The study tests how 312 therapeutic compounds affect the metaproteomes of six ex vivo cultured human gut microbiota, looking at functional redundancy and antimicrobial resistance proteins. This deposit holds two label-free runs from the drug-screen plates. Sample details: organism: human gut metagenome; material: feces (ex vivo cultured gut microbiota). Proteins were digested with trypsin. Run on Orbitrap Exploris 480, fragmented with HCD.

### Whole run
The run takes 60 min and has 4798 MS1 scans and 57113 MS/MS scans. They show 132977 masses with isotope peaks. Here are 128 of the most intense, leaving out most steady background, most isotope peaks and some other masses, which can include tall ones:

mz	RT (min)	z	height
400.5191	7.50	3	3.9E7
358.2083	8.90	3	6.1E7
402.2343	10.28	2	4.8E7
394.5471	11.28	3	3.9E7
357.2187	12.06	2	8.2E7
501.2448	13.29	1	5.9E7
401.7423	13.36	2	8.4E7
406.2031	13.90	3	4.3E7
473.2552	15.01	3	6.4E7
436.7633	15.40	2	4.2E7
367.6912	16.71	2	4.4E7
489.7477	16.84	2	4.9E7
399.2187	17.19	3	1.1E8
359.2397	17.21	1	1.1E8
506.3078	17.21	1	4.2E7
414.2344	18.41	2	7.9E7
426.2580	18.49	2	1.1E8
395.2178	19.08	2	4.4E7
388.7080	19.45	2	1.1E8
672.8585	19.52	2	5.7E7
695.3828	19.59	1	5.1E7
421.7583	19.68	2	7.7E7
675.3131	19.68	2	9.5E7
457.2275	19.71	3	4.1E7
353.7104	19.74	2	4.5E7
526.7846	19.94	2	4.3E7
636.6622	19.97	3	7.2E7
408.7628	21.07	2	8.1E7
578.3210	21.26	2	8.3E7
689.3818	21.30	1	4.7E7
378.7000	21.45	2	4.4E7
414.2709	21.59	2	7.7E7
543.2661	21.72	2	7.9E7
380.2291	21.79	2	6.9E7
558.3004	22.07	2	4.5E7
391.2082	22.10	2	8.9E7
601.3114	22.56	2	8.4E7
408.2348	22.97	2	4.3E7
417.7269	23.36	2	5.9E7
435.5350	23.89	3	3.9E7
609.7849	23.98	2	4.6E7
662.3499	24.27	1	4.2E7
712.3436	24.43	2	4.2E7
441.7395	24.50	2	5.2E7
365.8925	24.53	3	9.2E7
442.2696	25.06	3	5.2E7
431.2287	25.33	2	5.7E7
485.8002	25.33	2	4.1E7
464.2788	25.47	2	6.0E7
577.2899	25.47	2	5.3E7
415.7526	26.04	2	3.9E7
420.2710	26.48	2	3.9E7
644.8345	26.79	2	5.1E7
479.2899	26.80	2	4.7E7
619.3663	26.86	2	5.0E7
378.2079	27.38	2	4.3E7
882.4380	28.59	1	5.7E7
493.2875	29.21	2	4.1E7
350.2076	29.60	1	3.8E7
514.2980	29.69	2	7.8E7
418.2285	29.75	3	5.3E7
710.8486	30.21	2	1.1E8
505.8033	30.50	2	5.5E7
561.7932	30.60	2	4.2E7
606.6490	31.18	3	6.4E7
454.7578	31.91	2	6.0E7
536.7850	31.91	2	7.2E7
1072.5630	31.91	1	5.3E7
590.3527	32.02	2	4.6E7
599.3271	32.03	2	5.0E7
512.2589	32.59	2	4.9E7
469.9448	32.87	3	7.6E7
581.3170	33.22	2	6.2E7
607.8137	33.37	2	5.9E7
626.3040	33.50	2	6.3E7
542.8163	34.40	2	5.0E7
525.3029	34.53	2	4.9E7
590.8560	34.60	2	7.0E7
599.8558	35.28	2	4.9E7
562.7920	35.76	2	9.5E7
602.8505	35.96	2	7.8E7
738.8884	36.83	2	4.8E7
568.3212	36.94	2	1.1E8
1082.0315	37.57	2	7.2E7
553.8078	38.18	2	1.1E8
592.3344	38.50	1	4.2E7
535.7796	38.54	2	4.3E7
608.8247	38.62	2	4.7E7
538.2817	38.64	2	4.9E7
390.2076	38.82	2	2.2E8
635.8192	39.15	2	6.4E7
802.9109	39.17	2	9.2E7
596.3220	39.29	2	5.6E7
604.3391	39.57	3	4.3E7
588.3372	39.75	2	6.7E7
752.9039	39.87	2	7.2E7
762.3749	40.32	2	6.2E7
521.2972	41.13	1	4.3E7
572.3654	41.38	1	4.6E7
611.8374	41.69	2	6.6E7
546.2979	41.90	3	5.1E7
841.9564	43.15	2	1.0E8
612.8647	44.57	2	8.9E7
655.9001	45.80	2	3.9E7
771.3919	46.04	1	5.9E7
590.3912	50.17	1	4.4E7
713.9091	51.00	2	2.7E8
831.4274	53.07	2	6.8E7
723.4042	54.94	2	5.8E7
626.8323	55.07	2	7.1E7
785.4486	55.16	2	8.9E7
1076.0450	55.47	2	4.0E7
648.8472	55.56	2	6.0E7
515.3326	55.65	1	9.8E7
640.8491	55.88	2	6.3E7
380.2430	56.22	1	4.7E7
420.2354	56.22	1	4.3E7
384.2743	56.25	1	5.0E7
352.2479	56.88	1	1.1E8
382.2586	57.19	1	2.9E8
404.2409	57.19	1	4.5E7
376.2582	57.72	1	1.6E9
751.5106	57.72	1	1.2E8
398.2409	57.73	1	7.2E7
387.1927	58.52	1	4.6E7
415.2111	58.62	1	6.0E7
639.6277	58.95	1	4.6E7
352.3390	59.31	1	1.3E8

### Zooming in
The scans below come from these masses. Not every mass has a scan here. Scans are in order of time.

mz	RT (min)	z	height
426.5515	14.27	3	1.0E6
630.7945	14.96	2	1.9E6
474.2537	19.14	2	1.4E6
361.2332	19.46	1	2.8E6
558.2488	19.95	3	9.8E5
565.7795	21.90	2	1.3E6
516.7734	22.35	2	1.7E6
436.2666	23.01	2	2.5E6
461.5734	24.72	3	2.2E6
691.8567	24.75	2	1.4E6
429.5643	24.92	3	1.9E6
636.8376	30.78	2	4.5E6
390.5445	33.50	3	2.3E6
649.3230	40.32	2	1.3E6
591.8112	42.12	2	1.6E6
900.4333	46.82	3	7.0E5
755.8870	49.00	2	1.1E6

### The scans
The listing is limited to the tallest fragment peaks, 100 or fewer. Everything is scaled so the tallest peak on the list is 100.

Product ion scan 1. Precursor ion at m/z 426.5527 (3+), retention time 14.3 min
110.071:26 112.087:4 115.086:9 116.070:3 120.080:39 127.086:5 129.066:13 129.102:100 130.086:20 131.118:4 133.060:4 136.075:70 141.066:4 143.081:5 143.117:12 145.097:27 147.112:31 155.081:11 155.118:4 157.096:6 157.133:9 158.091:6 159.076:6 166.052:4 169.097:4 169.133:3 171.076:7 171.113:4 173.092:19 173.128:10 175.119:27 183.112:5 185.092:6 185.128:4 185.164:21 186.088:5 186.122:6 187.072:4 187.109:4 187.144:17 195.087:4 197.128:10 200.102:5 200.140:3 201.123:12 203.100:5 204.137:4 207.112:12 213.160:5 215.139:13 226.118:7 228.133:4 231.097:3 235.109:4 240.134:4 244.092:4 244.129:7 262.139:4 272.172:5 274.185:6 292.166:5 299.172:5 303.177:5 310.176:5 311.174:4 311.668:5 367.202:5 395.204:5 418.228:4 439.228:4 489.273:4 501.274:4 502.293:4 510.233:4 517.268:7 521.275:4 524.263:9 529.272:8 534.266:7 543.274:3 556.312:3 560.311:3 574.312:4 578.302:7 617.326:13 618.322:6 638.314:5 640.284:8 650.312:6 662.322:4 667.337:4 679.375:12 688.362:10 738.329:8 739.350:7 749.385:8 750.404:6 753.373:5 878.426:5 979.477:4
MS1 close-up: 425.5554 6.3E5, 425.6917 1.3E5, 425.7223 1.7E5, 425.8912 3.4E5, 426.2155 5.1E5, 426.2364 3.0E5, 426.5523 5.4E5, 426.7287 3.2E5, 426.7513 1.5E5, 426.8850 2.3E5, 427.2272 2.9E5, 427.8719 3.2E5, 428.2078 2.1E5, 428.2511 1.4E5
Peak labels: 129.102 -> a2, 130.086 -> y1-NH3, 147.112 -> y1, 157.096 -> b2, 187.109 -> y3-NH3++, 200.102 -> internal-GAA, 200.140 -> a3, 228.133 -> b3, 244.129 -> y2-H2O, 262.139 -> y2, 299.172 -> b4, 521.275 -> y4, 650.312 -> y5, 739.350 -> b8-H2O, 749.385 -> y6, 878.426 -> y7, 979.477 -> y8
Best candidate: VGAATEVEMKDK, probability 99%

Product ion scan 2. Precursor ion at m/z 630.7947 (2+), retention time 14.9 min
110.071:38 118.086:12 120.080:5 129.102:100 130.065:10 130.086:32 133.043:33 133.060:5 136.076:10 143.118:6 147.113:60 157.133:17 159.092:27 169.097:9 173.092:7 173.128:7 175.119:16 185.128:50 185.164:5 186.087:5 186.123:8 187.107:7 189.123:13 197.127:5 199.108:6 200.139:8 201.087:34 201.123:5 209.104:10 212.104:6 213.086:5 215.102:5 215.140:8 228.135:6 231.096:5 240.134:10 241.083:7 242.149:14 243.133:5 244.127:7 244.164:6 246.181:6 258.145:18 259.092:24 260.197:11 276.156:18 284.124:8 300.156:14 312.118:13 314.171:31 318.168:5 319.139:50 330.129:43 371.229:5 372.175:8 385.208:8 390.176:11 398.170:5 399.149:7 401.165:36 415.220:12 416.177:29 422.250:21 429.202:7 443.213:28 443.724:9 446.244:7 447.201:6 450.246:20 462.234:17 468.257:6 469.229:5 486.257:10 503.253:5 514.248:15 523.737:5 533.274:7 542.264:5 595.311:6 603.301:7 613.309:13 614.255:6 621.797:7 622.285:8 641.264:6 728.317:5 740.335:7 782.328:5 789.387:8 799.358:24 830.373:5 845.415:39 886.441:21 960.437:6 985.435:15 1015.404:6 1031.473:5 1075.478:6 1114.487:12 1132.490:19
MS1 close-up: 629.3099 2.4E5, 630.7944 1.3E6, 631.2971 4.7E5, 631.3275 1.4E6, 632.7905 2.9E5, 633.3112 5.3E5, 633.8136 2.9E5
Peak labels: 129.102 -> y1-H2O, 130.086 -> y1-NH3, 147.113 -> y1, 159.092 -> W immonium, 169.097 -> b2-NH3, 186.123 -> b2, 258.145 -> y2-H2O, 276.156 -> y2, 284.124 -> b3-NH3, 398.170 -> b4-H2O, 399.149 -> b4-NH3, 416.177 -> b4, 462.234 -> y3, 533.274 -> y4, 621.797 -> parent-H2O++, 622.285 -> parent-NH3++, 728.317 -> b7, 782.328 -> b8-NH3, 799.358 -> b8, 845.415 -> y7, 960.437 -> y8, 985.435 -> b9, 1075.478 -> y9, 1114.487 -> b10, 1132.490 -> y10
Best candidate: KGDDPNTAWEK, probability 99%

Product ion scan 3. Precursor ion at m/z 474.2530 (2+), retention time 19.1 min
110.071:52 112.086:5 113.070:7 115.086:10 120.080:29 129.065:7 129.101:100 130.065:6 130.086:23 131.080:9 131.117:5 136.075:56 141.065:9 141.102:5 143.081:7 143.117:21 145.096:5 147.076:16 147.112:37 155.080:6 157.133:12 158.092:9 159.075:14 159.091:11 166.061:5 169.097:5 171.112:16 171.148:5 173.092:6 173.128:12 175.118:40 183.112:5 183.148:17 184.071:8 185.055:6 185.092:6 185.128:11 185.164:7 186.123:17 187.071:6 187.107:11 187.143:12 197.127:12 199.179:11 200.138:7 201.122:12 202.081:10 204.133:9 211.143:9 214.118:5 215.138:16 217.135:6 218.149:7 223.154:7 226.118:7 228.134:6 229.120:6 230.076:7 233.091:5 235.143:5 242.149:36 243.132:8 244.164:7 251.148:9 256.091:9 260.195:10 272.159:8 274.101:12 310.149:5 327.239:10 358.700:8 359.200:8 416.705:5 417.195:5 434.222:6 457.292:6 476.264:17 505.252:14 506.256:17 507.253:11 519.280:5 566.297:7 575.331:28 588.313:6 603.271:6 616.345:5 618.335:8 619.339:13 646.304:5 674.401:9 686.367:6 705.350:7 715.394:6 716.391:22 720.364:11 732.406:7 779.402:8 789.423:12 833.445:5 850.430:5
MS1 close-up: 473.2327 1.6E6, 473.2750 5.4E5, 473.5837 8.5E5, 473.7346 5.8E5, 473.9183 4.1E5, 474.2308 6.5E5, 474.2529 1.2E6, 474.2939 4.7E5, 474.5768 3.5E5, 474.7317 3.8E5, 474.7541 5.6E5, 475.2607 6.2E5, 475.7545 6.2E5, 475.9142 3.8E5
Peak labels: 112.086 -> R-NH3 immonium, 131.080 -> a2, 141.065 -> b2-H2O, 158.092 -> y1-NH3, 159.075 -> b2, 175.118 -> y1, 256.091 -> b3-H2O, 274.101 -> b3, 476.264 -> y4, 575.331 -> y5, 603.271 -> b6, 674.401 -> y6, 789.423 -> y7
Best candidate: ASDVVMVAR, probability 90%

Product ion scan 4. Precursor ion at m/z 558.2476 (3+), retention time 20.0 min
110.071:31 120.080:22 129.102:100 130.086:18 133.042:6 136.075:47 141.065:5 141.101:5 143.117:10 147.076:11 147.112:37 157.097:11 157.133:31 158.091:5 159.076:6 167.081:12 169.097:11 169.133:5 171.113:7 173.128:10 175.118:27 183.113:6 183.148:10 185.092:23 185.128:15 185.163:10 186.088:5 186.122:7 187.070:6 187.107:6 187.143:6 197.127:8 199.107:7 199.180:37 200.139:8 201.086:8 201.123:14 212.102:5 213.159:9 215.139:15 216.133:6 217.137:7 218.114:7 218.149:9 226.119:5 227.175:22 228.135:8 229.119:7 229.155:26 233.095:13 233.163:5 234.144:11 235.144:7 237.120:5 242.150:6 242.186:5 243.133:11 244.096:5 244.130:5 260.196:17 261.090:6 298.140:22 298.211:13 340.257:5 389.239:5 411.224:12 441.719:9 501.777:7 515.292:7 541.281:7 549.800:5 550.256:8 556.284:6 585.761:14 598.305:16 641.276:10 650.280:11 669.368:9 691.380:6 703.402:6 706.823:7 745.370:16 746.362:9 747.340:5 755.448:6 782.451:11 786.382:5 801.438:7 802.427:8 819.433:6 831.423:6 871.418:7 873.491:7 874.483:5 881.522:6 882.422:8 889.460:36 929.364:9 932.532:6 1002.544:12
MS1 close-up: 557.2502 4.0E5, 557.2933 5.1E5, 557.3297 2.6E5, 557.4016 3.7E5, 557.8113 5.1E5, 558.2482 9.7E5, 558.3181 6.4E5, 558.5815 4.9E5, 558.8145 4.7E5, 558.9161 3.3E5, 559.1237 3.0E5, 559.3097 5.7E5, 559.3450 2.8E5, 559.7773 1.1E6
Peak labels: 110.071 -> H immonium, 120.080 -> F immonium, 133.042 -> C(cam) immonium, 158.091 -> y1-NH3, 175.118 -> y1, 233.095 -> a2, 261.090 -> b2, 441.719 -> y7++, 541.281 -> y4, 585.761 -> y10++, 598.305 -> y5, 641.276 -> y11-H2O++, 650.280 -> y11++, 706.823 -> y12++, 745.370 -> y6, 882.422 -> y7
Best candidate: EMLEAGC[Carbamidomethyl]HFGHQTR, probability 99%

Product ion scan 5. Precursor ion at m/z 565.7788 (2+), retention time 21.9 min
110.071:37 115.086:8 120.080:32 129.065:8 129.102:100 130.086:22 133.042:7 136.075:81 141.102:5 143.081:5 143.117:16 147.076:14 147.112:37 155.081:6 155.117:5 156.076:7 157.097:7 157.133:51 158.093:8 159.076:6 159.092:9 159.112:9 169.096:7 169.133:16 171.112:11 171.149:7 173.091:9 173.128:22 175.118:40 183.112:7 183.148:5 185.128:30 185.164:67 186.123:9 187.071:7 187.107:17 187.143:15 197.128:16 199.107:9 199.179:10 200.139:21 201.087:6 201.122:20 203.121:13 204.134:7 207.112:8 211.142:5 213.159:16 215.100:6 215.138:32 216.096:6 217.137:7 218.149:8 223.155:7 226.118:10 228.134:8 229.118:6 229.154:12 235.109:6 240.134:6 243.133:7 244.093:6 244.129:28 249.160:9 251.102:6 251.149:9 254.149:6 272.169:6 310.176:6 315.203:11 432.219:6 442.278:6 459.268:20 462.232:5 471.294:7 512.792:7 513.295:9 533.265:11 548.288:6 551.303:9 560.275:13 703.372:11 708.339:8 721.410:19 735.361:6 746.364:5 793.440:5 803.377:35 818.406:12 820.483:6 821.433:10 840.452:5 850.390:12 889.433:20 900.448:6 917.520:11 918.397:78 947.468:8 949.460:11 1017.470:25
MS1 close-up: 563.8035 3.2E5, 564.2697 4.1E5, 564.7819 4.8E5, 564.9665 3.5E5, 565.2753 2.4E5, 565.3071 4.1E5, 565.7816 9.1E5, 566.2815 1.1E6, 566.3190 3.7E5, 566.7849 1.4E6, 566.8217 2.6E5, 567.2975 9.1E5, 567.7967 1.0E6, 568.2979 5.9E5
Peak labels: 158.093 -> y1-NH3, 159.092 -> W immonium, 175.118 -> y1, 185.164 -> a2, 213.159 -> b2, 310.176 -> b3-H2O, 432.219 -> y3, 560.275 -> y4, 803.377 -> y6, 918.397 -> y7, 1017.470 -> y8
Best candidate: IVDGWQQER, probability 90%

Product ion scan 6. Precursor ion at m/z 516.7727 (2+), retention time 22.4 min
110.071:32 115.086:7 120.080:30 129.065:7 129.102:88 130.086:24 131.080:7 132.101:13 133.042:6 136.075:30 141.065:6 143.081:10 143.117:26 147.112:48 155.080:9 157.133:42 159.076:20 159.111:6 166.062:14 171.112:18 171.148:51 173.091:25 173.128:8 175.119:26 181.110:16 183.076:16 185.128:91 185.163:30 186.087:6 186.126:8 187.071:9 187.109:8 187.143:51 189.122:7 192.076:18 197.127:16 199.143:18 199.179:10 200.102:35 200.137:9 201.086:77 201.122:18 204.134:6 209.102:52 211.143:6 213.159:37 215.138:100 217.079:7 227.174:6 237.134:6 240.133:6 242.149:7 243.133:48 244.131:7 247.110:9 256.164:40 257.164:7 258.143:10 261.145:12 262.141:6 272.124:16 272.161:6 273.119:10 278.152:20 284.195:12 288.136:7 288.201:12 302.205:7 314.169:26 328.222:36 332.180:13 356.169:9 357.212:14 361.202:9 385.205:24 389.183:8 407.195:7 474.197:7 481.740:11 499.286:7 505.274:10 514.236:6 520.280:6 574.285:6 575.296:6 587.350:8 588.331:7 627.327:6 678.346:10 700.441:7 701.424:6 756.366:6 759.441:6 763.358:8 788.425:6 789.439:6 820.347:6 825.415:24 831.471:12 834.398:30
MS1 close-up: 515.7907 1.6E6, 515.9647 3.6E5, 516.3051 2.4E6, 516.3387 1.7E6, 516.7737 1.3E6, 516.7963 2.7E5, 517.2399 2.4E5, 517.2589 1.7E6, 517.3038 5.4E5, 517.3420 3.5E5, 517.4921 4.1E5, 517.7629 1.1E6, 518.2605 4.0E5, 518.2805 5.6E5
Peak labels: 129.102 -> y1-H2O, 130.086 -> y1-NH3, 147.112 -> y1, 171.148 -> a2, 199.143 -> b2, 244.131 -> y2-H2O, 262.141 -> y2, 361.202 -> y3, 575.296 -> y5, 763.358 -> y7, 834.398 -> y8
Best candidate: VVAGMDVVDK, probability 90%

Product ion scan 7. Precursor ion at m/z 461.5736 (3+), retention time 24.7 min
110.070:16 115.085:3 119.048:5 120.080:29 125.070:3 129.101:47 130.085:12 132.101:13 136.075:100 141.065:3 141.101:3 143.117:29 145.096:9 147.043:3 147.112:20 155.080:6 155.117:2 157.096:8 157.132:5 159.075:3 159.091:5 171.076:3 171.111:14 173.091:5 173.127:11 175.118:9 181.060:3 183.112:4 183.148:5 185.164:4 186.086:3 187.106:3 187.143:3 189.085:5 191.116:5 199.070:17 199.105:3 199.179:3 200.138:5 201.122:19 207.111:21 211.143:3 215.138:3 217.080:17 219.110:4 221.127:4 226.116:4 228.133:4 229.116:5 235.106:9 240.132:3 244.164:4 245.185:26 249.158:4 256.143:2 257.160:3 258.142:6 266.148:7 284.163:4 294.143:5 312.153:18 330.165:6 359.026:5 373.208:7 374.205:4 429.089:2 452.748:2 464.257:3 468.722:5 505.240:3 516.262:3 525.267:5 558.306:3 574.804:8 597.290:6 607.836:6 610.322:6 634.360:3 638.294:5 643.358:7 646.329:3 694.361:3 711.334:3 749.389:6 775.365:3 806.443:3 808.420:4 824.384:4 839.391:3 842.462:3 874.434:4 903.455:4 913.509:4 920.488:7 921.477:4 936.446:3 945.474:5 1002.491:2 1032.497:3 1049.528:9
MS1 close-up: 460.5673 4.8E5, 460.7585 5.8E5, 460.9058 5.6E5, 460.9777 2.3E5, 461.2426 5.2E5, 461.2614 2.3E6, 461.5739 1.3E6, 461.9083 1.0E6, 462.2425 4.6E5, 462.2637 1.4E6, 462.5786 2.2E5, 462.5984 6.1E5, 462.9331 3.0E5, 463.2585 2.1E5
Peak labels: 120.080 -> F immonium, 129.101 -> y1-H2O, 130.085 -> y1-NH3, 136.075 -> Y immonium, 147.112 -> y1, 207.111 -> a2, 235.106 -> b2, 257.160 -> y2-H2O, 258.142 -> y2-NH3, 516.262 -> y8-H2O++, 525.267 -> y8++, 574.804 -> y9++, 610.322 -> y10++, 806.443 -> y6, 903.455 -> y7-NH3, 920.488 -> y7, 1032.497 -> y8-NH3, 1049.528 -> y8
Best candidate: YAVENFRVEQK, probability 95%

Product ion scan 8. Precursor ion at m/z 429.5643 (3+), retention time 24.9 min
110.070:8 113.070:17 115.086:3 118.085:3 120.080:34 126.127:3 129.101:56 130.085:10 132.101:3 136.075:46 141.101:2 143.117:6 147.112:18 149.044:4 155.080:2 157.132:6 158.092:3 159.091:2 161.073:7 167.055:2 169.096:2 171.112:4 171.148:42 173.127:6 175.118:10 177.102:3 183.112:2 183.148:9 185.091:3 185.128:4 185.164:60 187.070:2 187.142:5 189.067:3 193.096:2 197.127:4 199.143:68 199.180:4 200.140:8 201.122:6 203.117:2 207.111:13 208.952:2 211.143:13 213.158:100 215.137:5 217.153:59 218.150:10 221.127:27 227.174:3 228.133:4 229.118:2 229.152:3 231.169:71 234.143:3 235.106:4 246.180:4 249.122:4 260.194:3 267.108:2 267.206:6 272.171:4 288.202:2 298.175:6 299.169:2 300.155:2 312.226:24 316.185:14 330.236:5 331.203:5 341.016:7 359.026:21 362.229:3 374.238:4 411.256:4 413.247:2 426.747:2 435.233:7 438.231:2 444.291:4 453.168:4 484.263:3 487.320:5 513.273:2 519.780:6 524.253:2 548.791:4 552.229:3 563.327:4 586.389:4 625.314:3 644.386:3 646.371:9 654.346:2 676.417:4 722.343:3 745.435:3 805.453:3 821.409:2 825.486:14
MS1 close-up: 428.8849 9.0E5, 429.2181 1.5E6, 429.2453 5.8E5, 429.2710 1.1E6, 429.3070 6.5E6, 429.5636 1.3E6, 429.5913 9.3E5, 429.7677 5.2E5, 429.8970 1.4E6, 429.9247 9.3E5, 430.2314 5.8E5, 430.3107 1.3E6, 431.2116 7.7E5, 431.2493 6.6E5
Peak labels: 110.070 -> H immonium, 120.080 -> F immonium, 129.101 -> y1-H2O, 130.085 -> y1-NH3, 147.112 -> y1, 200.140 -> y2-H2O, 201.122 -> y2-NH3, 218.150 -> y2, 221.127 -> a2, 249.122 -> b2, 362.229 -> y7++, 374.238 -> y4, 426.747 -> y8++, 484.263 -> y9++, 487.320 -> y5, 519.780 -> y10++, 586.389 -> y6
Best candidate: TFADEHVIGVAK, probability 90%

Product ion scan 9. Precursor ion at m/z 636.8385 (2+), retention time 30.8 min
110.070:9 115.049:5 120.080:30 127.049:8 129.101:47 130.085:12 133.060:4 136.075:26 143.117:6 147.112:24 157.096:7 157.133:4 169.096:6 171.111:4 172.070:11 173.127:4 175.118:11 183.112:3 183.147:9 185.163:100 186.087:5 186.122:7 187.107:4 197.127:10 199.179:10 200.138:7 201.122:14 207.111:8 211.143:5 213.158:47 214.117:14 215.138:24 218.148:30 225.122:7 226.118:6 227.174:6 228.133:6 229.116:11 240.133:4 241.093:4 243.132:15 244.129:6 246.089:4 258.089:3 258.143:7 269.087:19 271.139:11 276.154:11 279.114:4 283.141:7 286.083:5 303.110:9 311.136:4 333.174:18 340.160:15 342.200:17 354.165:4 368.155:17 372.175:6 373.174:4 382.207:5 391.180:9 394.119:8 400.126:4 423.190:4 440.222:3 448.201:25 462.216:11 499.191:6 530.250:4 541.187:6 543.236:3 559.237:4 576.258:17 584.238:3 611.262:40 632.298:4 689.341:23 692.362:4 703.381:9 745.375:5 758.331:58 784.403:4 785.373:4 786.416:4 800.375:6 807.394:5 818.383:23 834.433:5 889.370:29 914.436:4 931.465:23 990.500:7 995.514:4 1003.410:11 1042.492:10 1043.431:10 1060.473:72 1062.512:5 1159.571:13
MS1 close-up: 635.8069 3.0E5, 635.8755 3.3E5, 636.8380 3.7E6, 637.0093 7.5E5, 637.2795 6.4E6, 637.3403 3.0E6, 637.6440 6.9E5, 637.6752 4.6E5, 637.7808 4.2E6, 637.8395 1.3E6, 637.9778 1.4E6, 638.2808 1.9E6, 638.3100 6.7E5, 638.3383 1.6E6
Peak labels: nothing assigned
Best candidate: none found

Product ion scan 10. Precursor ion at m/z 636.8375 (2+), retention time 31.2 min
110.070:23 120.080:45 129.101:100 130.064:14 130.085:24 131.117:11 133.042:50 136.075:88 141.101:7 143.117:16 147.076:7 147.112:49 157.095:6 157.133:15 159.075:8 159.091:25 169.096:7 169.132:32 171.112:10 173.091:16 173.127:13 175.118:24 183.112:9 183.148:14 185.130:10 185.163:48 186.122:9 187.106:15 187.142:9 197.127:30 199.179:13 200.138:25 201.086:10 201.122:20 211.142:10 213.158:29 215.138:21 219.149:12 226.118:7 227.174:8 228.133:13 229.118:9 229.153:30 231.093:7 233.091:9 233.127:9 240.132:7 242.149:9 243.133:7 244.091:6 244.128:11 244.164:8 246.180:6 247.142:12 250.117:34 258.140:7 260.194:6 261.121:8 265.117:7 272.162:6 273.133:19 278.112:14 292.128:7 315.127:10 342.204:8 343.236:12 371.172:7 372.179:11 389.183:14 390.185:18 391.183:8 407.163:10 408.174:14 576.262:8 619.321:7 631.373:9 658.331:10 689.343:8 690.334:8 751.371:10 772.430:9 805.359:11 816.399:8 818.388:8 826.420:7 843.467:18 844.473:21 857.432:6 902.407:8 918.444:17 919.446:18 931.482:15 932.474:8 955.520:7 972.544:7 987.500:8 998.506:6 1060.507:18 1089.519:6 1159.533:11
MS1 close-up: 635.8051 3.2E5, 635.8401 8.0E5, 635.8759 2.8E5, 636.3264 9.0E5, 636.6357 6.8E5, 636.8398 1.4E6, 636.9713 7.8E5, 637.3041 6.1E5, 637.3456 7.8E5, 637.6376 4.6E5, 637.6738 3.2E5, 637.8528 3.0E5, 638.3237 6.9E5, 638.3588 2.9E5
Peak labels: nothing assigned
Best candidate: no reliable match

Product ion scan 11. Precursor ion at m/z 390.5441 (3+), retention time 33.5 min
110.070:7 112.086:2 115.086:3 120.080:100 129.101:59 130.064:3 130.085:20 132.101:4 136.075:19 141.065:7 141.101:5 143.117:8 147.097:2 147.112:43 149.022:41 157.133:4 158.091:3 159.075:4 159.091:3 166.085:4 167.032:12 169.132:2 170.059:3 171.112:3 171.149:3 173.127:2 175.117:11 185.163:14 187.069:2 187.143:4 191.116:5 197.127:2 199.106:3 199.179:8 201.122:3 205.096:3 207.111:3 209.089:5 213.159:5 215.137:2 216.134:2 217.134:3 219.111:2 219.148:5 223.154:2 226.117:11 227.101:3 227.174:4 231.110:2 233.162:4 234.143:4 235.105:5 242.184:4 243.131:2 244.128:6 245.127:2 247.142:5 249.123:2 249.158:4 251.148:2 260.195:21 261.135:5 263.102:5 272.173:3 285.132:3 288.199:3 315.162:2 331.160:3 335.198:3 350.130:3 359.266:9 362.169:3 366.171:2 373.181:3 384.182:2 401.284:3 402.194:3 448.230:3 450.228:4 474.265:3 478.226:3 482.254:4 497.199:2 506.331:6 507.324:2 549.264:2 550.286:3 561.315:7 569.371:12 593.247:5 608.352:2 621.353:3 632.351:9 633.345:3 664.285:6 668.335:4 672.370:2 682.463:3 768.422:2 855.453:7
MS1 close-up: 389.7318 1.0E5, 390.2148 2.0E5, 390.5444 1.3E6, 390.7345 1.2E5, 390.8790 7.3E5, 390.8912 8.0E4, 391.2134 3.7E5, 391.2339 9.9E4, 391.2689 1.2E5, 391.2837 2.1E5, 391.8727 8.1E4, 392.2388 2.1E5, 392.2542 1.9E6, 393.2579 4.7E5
Peak labels: 120.080 -> F immonium, 129.101 -> y1-H2O, 130.085 -> y1-NH3, 147.112 -> y1, 159.075 -> a2, 187.069 -> b2, 242.184 -> y2-H2O, 260.195 -> y2, 315.162 -> b3, 331.160 -> internal-DKS, 350.130 -> internal-SFD, 359.266 -> y3, 362.169 -> internal-DFV, 384.182 -> b4-H2O, 402.194 -> b4, 478.226 -> internal-DKSF, 497.199 -> internal-SFDF, 506.331 -> y4, 549.264 -> b5, 621.353 -> y5, 664.285 -> b6, 768.422 -> y6, 855.453 -> y7
Best candidate: ADKSFDFVIK, probability 99%

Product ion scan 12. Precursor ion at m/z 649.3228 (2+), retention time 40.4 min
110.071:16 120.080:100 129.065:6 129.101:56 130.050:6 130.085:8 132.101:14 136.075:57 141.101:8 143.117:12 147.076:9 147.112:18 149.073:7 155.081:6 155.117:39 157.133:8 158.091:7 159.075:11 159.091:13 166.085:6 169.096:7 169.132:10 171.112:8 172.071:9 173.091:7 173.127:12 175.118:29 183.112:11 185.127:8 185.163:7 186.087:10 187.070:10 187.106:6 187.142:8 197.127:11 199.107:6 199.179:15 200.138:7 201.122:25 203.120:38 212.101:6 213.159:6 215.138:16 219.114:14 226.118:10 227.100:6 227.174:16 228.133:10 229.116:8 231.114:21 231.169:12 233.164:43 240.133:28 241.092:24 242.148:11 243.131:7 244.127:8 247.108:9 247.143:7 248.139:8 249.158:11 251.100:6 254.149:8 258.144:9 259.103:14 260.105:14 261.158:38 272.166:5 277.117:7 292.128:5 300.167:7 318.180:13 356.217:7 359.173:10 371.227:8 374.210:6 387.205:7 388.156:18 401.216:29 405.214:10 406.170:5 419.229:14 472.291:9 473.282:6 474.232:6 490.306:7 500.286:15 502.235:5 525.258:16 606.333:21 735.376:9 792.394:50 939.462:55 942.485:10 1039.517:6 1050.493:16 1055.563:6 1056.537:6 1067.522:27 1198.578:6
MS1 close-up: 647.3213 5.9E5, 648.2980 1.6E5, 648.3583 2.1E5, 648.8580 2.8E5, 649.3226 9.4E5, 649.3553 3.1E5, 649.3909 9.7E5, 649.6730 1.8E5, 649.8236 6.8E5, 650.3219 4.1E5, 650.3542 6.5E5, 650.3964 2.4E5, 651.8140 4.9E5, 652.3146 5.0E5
Peak labels: 120.080 -> F immonium, 158.091 -> y1-NH3, 175.118 -> y1, 203.120 -> a2, 231.114 -> b2, 359.173 -> b3, 525.258 -> y9-H2O++, 606.333 -> y5, 735.376 -> y6, 792.394 -> y7, 939.462 -> y8, 1050.493 -> y9-NH3, 1067.522 -> y9
Best candidate: VMQFGEGNFLR, probability 99%

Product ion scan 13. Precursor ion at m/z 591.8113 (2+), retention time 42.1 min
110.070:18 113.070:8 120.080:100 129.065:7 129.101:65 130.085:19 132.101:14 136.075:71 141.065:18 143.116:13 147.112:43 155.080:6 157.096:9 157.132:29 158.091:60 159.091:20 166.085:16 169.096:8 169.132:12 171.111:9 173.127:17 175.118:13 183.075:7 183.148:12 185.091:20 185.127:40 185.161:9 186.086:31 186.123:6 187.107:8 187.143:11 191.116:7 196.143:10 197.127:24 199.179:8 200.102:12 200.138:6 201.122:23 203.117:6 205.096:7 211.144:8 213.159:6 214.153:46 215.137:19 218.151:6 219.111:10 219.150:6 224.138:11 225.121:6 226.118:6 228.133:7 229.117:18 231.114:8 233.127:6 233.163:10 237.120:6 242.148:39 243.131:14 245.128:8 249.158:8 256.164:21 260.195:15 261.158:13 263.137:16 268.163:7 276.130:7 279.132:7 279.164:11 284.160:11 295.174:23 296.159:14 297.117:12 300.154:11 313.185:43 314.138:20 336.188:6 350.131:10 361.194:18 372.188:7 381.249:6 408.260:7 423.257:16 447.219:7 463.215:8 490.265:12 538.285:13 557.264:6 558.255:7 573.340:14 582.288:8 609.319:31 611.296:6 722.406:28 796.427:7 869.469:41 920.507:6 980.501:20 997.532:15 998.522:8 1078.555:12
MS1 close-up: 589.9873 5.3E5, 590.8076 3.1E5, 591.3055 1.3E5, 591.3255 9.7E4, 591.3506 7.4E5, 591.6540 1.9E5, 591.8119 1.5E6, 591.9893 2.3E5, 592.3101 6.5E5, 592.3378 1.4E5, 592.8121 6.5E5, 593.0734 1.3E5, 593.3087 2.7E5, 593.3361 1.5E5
Peak labels: 120.080 -> F immonium, 129.101 -> y1-H2O, 130.085 -> y1-NH3, 136.075 -> Y immonium, 147.112 -> y1, 158.091 -> a2, 186.086 -> b2, 260.195 -> y2, 296.159 -> y5-H2O++, 297.117 -> b3-NH3, 300.154 -> internal-LAD, 350.131 -> internal-ADY, 423.257 -> y3, 447.219 -> internal-FLAD, 463.215 -> internal-LADY, 490.265 -> y8-H2O++, 538.285 -> y4, 557.264 -> b5-NH3, 609.319 -> y5, 722.406 -> y6, 869.469 -> y7, 980.501 -> y8-NH3, 997.532 -> y8
Best candidate: NAQFLADYLK, probability 99%

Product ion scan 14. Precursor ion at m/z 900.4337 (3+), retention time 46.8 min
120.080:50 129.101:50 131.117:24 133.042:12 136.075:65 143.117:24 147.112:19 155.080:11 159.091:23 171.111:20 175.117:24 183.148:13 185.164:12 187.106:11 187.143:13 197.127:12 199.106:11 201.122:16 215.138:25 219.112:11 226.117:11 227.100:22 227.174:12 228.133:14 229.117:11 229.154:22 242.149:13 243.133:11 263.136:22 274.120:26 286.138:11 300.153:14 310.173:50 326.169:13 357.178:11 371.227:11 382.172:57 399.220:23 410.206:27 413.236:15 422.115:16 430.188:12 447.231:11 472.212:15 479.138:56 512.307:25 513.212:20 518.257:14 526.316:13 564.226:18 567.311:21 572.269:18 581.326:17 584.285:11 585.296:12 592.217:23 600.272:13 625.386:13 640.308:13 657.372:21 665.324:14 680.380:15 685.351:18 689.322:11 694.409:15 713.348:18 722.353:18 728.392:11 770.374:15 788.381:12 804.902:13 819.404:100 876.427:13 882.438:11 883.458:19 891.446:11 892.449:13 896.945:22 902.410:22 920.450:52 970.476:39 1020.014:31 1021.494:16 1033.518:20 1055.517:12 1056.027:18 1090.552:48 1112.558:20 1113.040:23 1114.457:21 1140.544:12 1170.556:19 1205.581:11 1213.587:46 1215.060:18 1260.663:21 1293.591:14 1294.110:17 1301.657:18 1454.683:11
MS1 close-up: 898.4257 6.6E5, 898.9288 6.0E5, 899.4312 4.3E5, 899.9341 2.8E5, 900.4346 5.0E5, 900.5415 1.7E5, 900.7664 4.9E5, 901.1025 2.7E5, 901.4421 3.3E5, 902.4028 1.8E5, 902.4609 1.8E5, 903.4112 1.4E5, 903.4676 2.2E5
Peak labels: 120.080 -> F immonium, 133.042 -> C(cam) immonium, 175.117 -> y1, 228.133 -> internal-GLG, 274.120 -> b2, 410.206 -> y8++, 518.257 -> y5, 665.324 -> y6, 722.353 -> y7, 819.404 -> y8, 896.945 -> y18++, 920.450 -> y9, 970.476 -> y19++, 1020.014 -> y20++, 1055.517 -> y21++, 1056.027 -> y21++ isotope, 1090.552 -> y11, 1112.558 -> y22++, 1213.587 -> y24++, 1260.663 -> y13, 1293.591 -> y25++
Best candidate: IC[Carbamidomethyl]SDNAVFGQPEVGLGITPGFGGTQR + a sodium ion in place of a proton (+21.982 Da) (site open), probability 90%

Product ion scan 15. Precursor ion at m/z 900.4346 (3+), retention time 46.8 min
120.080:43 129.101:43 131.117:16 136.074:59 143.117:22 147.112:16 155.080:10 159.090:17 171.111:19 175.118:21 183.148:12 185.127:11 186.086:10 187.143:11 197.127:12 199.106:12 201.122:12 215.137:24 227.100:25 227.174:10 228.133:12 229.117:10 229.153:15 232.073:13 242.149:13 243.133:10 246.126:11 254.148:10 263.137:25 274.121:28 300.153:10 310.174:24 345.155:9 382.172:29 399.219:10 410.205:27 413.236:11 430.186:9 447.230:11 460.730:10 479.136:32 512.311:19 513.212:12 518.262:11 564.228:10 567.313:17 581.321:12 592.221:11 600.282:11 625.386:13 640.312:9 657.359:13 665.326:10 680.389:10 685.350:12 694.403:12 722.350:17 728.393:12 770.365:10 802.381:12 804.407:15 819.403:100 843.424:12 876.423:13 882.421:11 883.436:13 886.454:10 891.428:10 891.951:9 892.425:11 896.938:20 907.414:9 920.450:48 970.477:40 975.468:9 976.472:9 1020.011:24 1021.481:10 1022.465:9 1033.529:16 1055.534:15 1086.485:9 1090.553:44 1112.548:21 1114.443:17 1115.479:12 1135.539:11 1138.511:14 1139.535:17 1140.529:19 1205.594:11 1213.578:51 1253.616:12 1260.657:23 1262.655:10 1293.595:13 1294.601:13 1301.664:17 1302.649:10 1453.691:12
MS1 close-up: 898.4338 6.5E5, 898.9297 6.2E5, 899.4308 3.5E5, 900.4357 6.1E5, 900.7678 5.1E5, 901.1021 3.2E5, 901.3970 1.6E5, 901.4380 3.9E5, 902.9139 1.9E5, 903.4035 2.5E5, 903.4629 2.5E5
The same precursor as scan 14 and at about the same time. The peaks in common include scan 14's y13, y18++, y19++, y20++, y21++, y22++, y24++ and y25++.
Peak labels: 120.080 -> F immonium, 175.118 -> y1, 228.133 -> internal-GLG, 246.126 -> a2, 274.121 -> b2, 410.205 -> y8++, 460.730 -> y9++, 518.262 -> y5, 665.326 -> y6, 722.350 -> y7, 802.381 -> y8-NH3, 804.407 -> y16++, 819.403 -> y8, 896.938 -> y18++, 920.450 -> y9, 970.477 -> y19++, 1020.011 -> y20++, 1033.529 -> y10, 1055.534 -> y21++, 1090.553 -> y11, 1112.548 -> y22++, 1213.578 -> y24++, 1260.657 -> y13, 1293.595 -> y25++
Best candidate: IC[Carbamidomethyl]SDNAVFGQPEVGLGITPGFGGTQR with a sodium ion in place of a proton (+21.982 Da); the site is not settled, probability 90%

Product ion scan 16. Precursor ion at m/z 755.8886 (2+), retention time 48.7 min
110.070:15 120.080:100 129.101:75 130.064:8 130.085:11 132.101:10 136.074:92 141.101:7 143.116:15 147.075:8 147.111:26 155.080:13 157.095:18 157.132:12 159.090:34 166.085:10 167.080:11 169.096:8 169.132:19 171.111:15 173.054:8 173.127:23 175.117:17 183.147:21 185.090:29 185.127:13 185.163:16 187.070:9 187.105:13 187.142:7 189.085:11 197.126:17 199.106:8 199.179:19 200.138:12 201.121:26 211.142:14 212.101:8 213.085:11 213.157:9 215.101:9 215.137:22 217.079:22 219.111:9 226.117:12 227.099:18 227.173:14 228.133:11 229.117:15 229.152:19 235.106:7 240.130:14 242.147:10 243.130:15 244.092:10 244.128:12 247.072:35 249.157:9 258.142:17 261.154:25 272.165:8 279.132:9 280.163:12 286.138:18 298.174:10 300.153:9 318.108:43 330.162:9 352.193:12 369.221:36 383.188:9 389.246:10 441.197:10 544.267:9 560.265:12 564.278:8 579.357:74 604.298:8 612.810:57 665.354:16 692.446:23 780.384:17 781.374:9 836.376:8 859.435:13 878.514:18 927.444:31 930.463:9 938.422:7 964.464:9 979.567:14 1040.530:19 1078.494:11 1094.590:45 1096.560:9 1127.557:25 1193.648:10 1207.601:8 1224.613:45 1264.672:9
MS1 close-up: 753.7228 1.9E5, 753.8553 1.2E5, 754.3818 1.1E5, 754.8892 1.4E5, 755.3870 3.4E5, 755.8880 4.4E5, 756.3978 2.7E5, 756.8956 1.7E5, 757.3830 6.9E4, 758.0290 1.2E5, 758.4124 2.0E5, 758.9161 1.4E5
Peak labels: 159.090 -> W immonium, 175.117 -> y1, 247.072 -> b2, 318.108 -> b3, 352.193 -> y3-NH3, 369.221 -> y3, 579.357 -> y5, 692.446 -> y6, 878.514 -> y7, 979.567 -> y8, 1094.590 -> y9, 1193.648 -> y10
Best candidate: MDAVDTWIPLPPR, probability 99%

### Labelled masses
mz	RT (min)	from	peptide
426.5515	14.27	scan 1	VGAATEVEMKDK
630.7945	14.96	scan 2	KGDDPNTAWEK
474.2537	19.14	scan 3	ASDVVMVAR
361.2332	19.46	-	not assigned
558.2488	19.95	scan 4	EMLEAGC[Carbamidomethyl]HFGHQTR
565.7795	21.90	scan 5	IVDGWQQER
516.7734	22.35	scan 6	VVAGMDVVDK
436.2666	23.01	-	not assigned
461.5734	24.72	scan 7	YAVENFRVEQK
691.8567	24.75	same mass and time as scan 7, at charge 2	YAVENFRVEQK
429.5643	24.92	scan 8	TFADEHVIGVAK
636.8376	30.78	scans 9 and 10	not assigned
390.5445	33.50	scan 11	ADKSFDFVIK
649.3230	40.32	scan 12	VMQFGEGNFLR
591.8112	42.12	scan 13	NAQFLADYLK
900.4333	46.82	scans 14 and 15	IC[Carbamidomethyl]SDNAVFGQPEVGLGITPGFGGTQR + a sodium ion in place of a proton (+21.982 Da) (site open)
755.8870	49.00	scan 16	MDAVDTWIPLPPR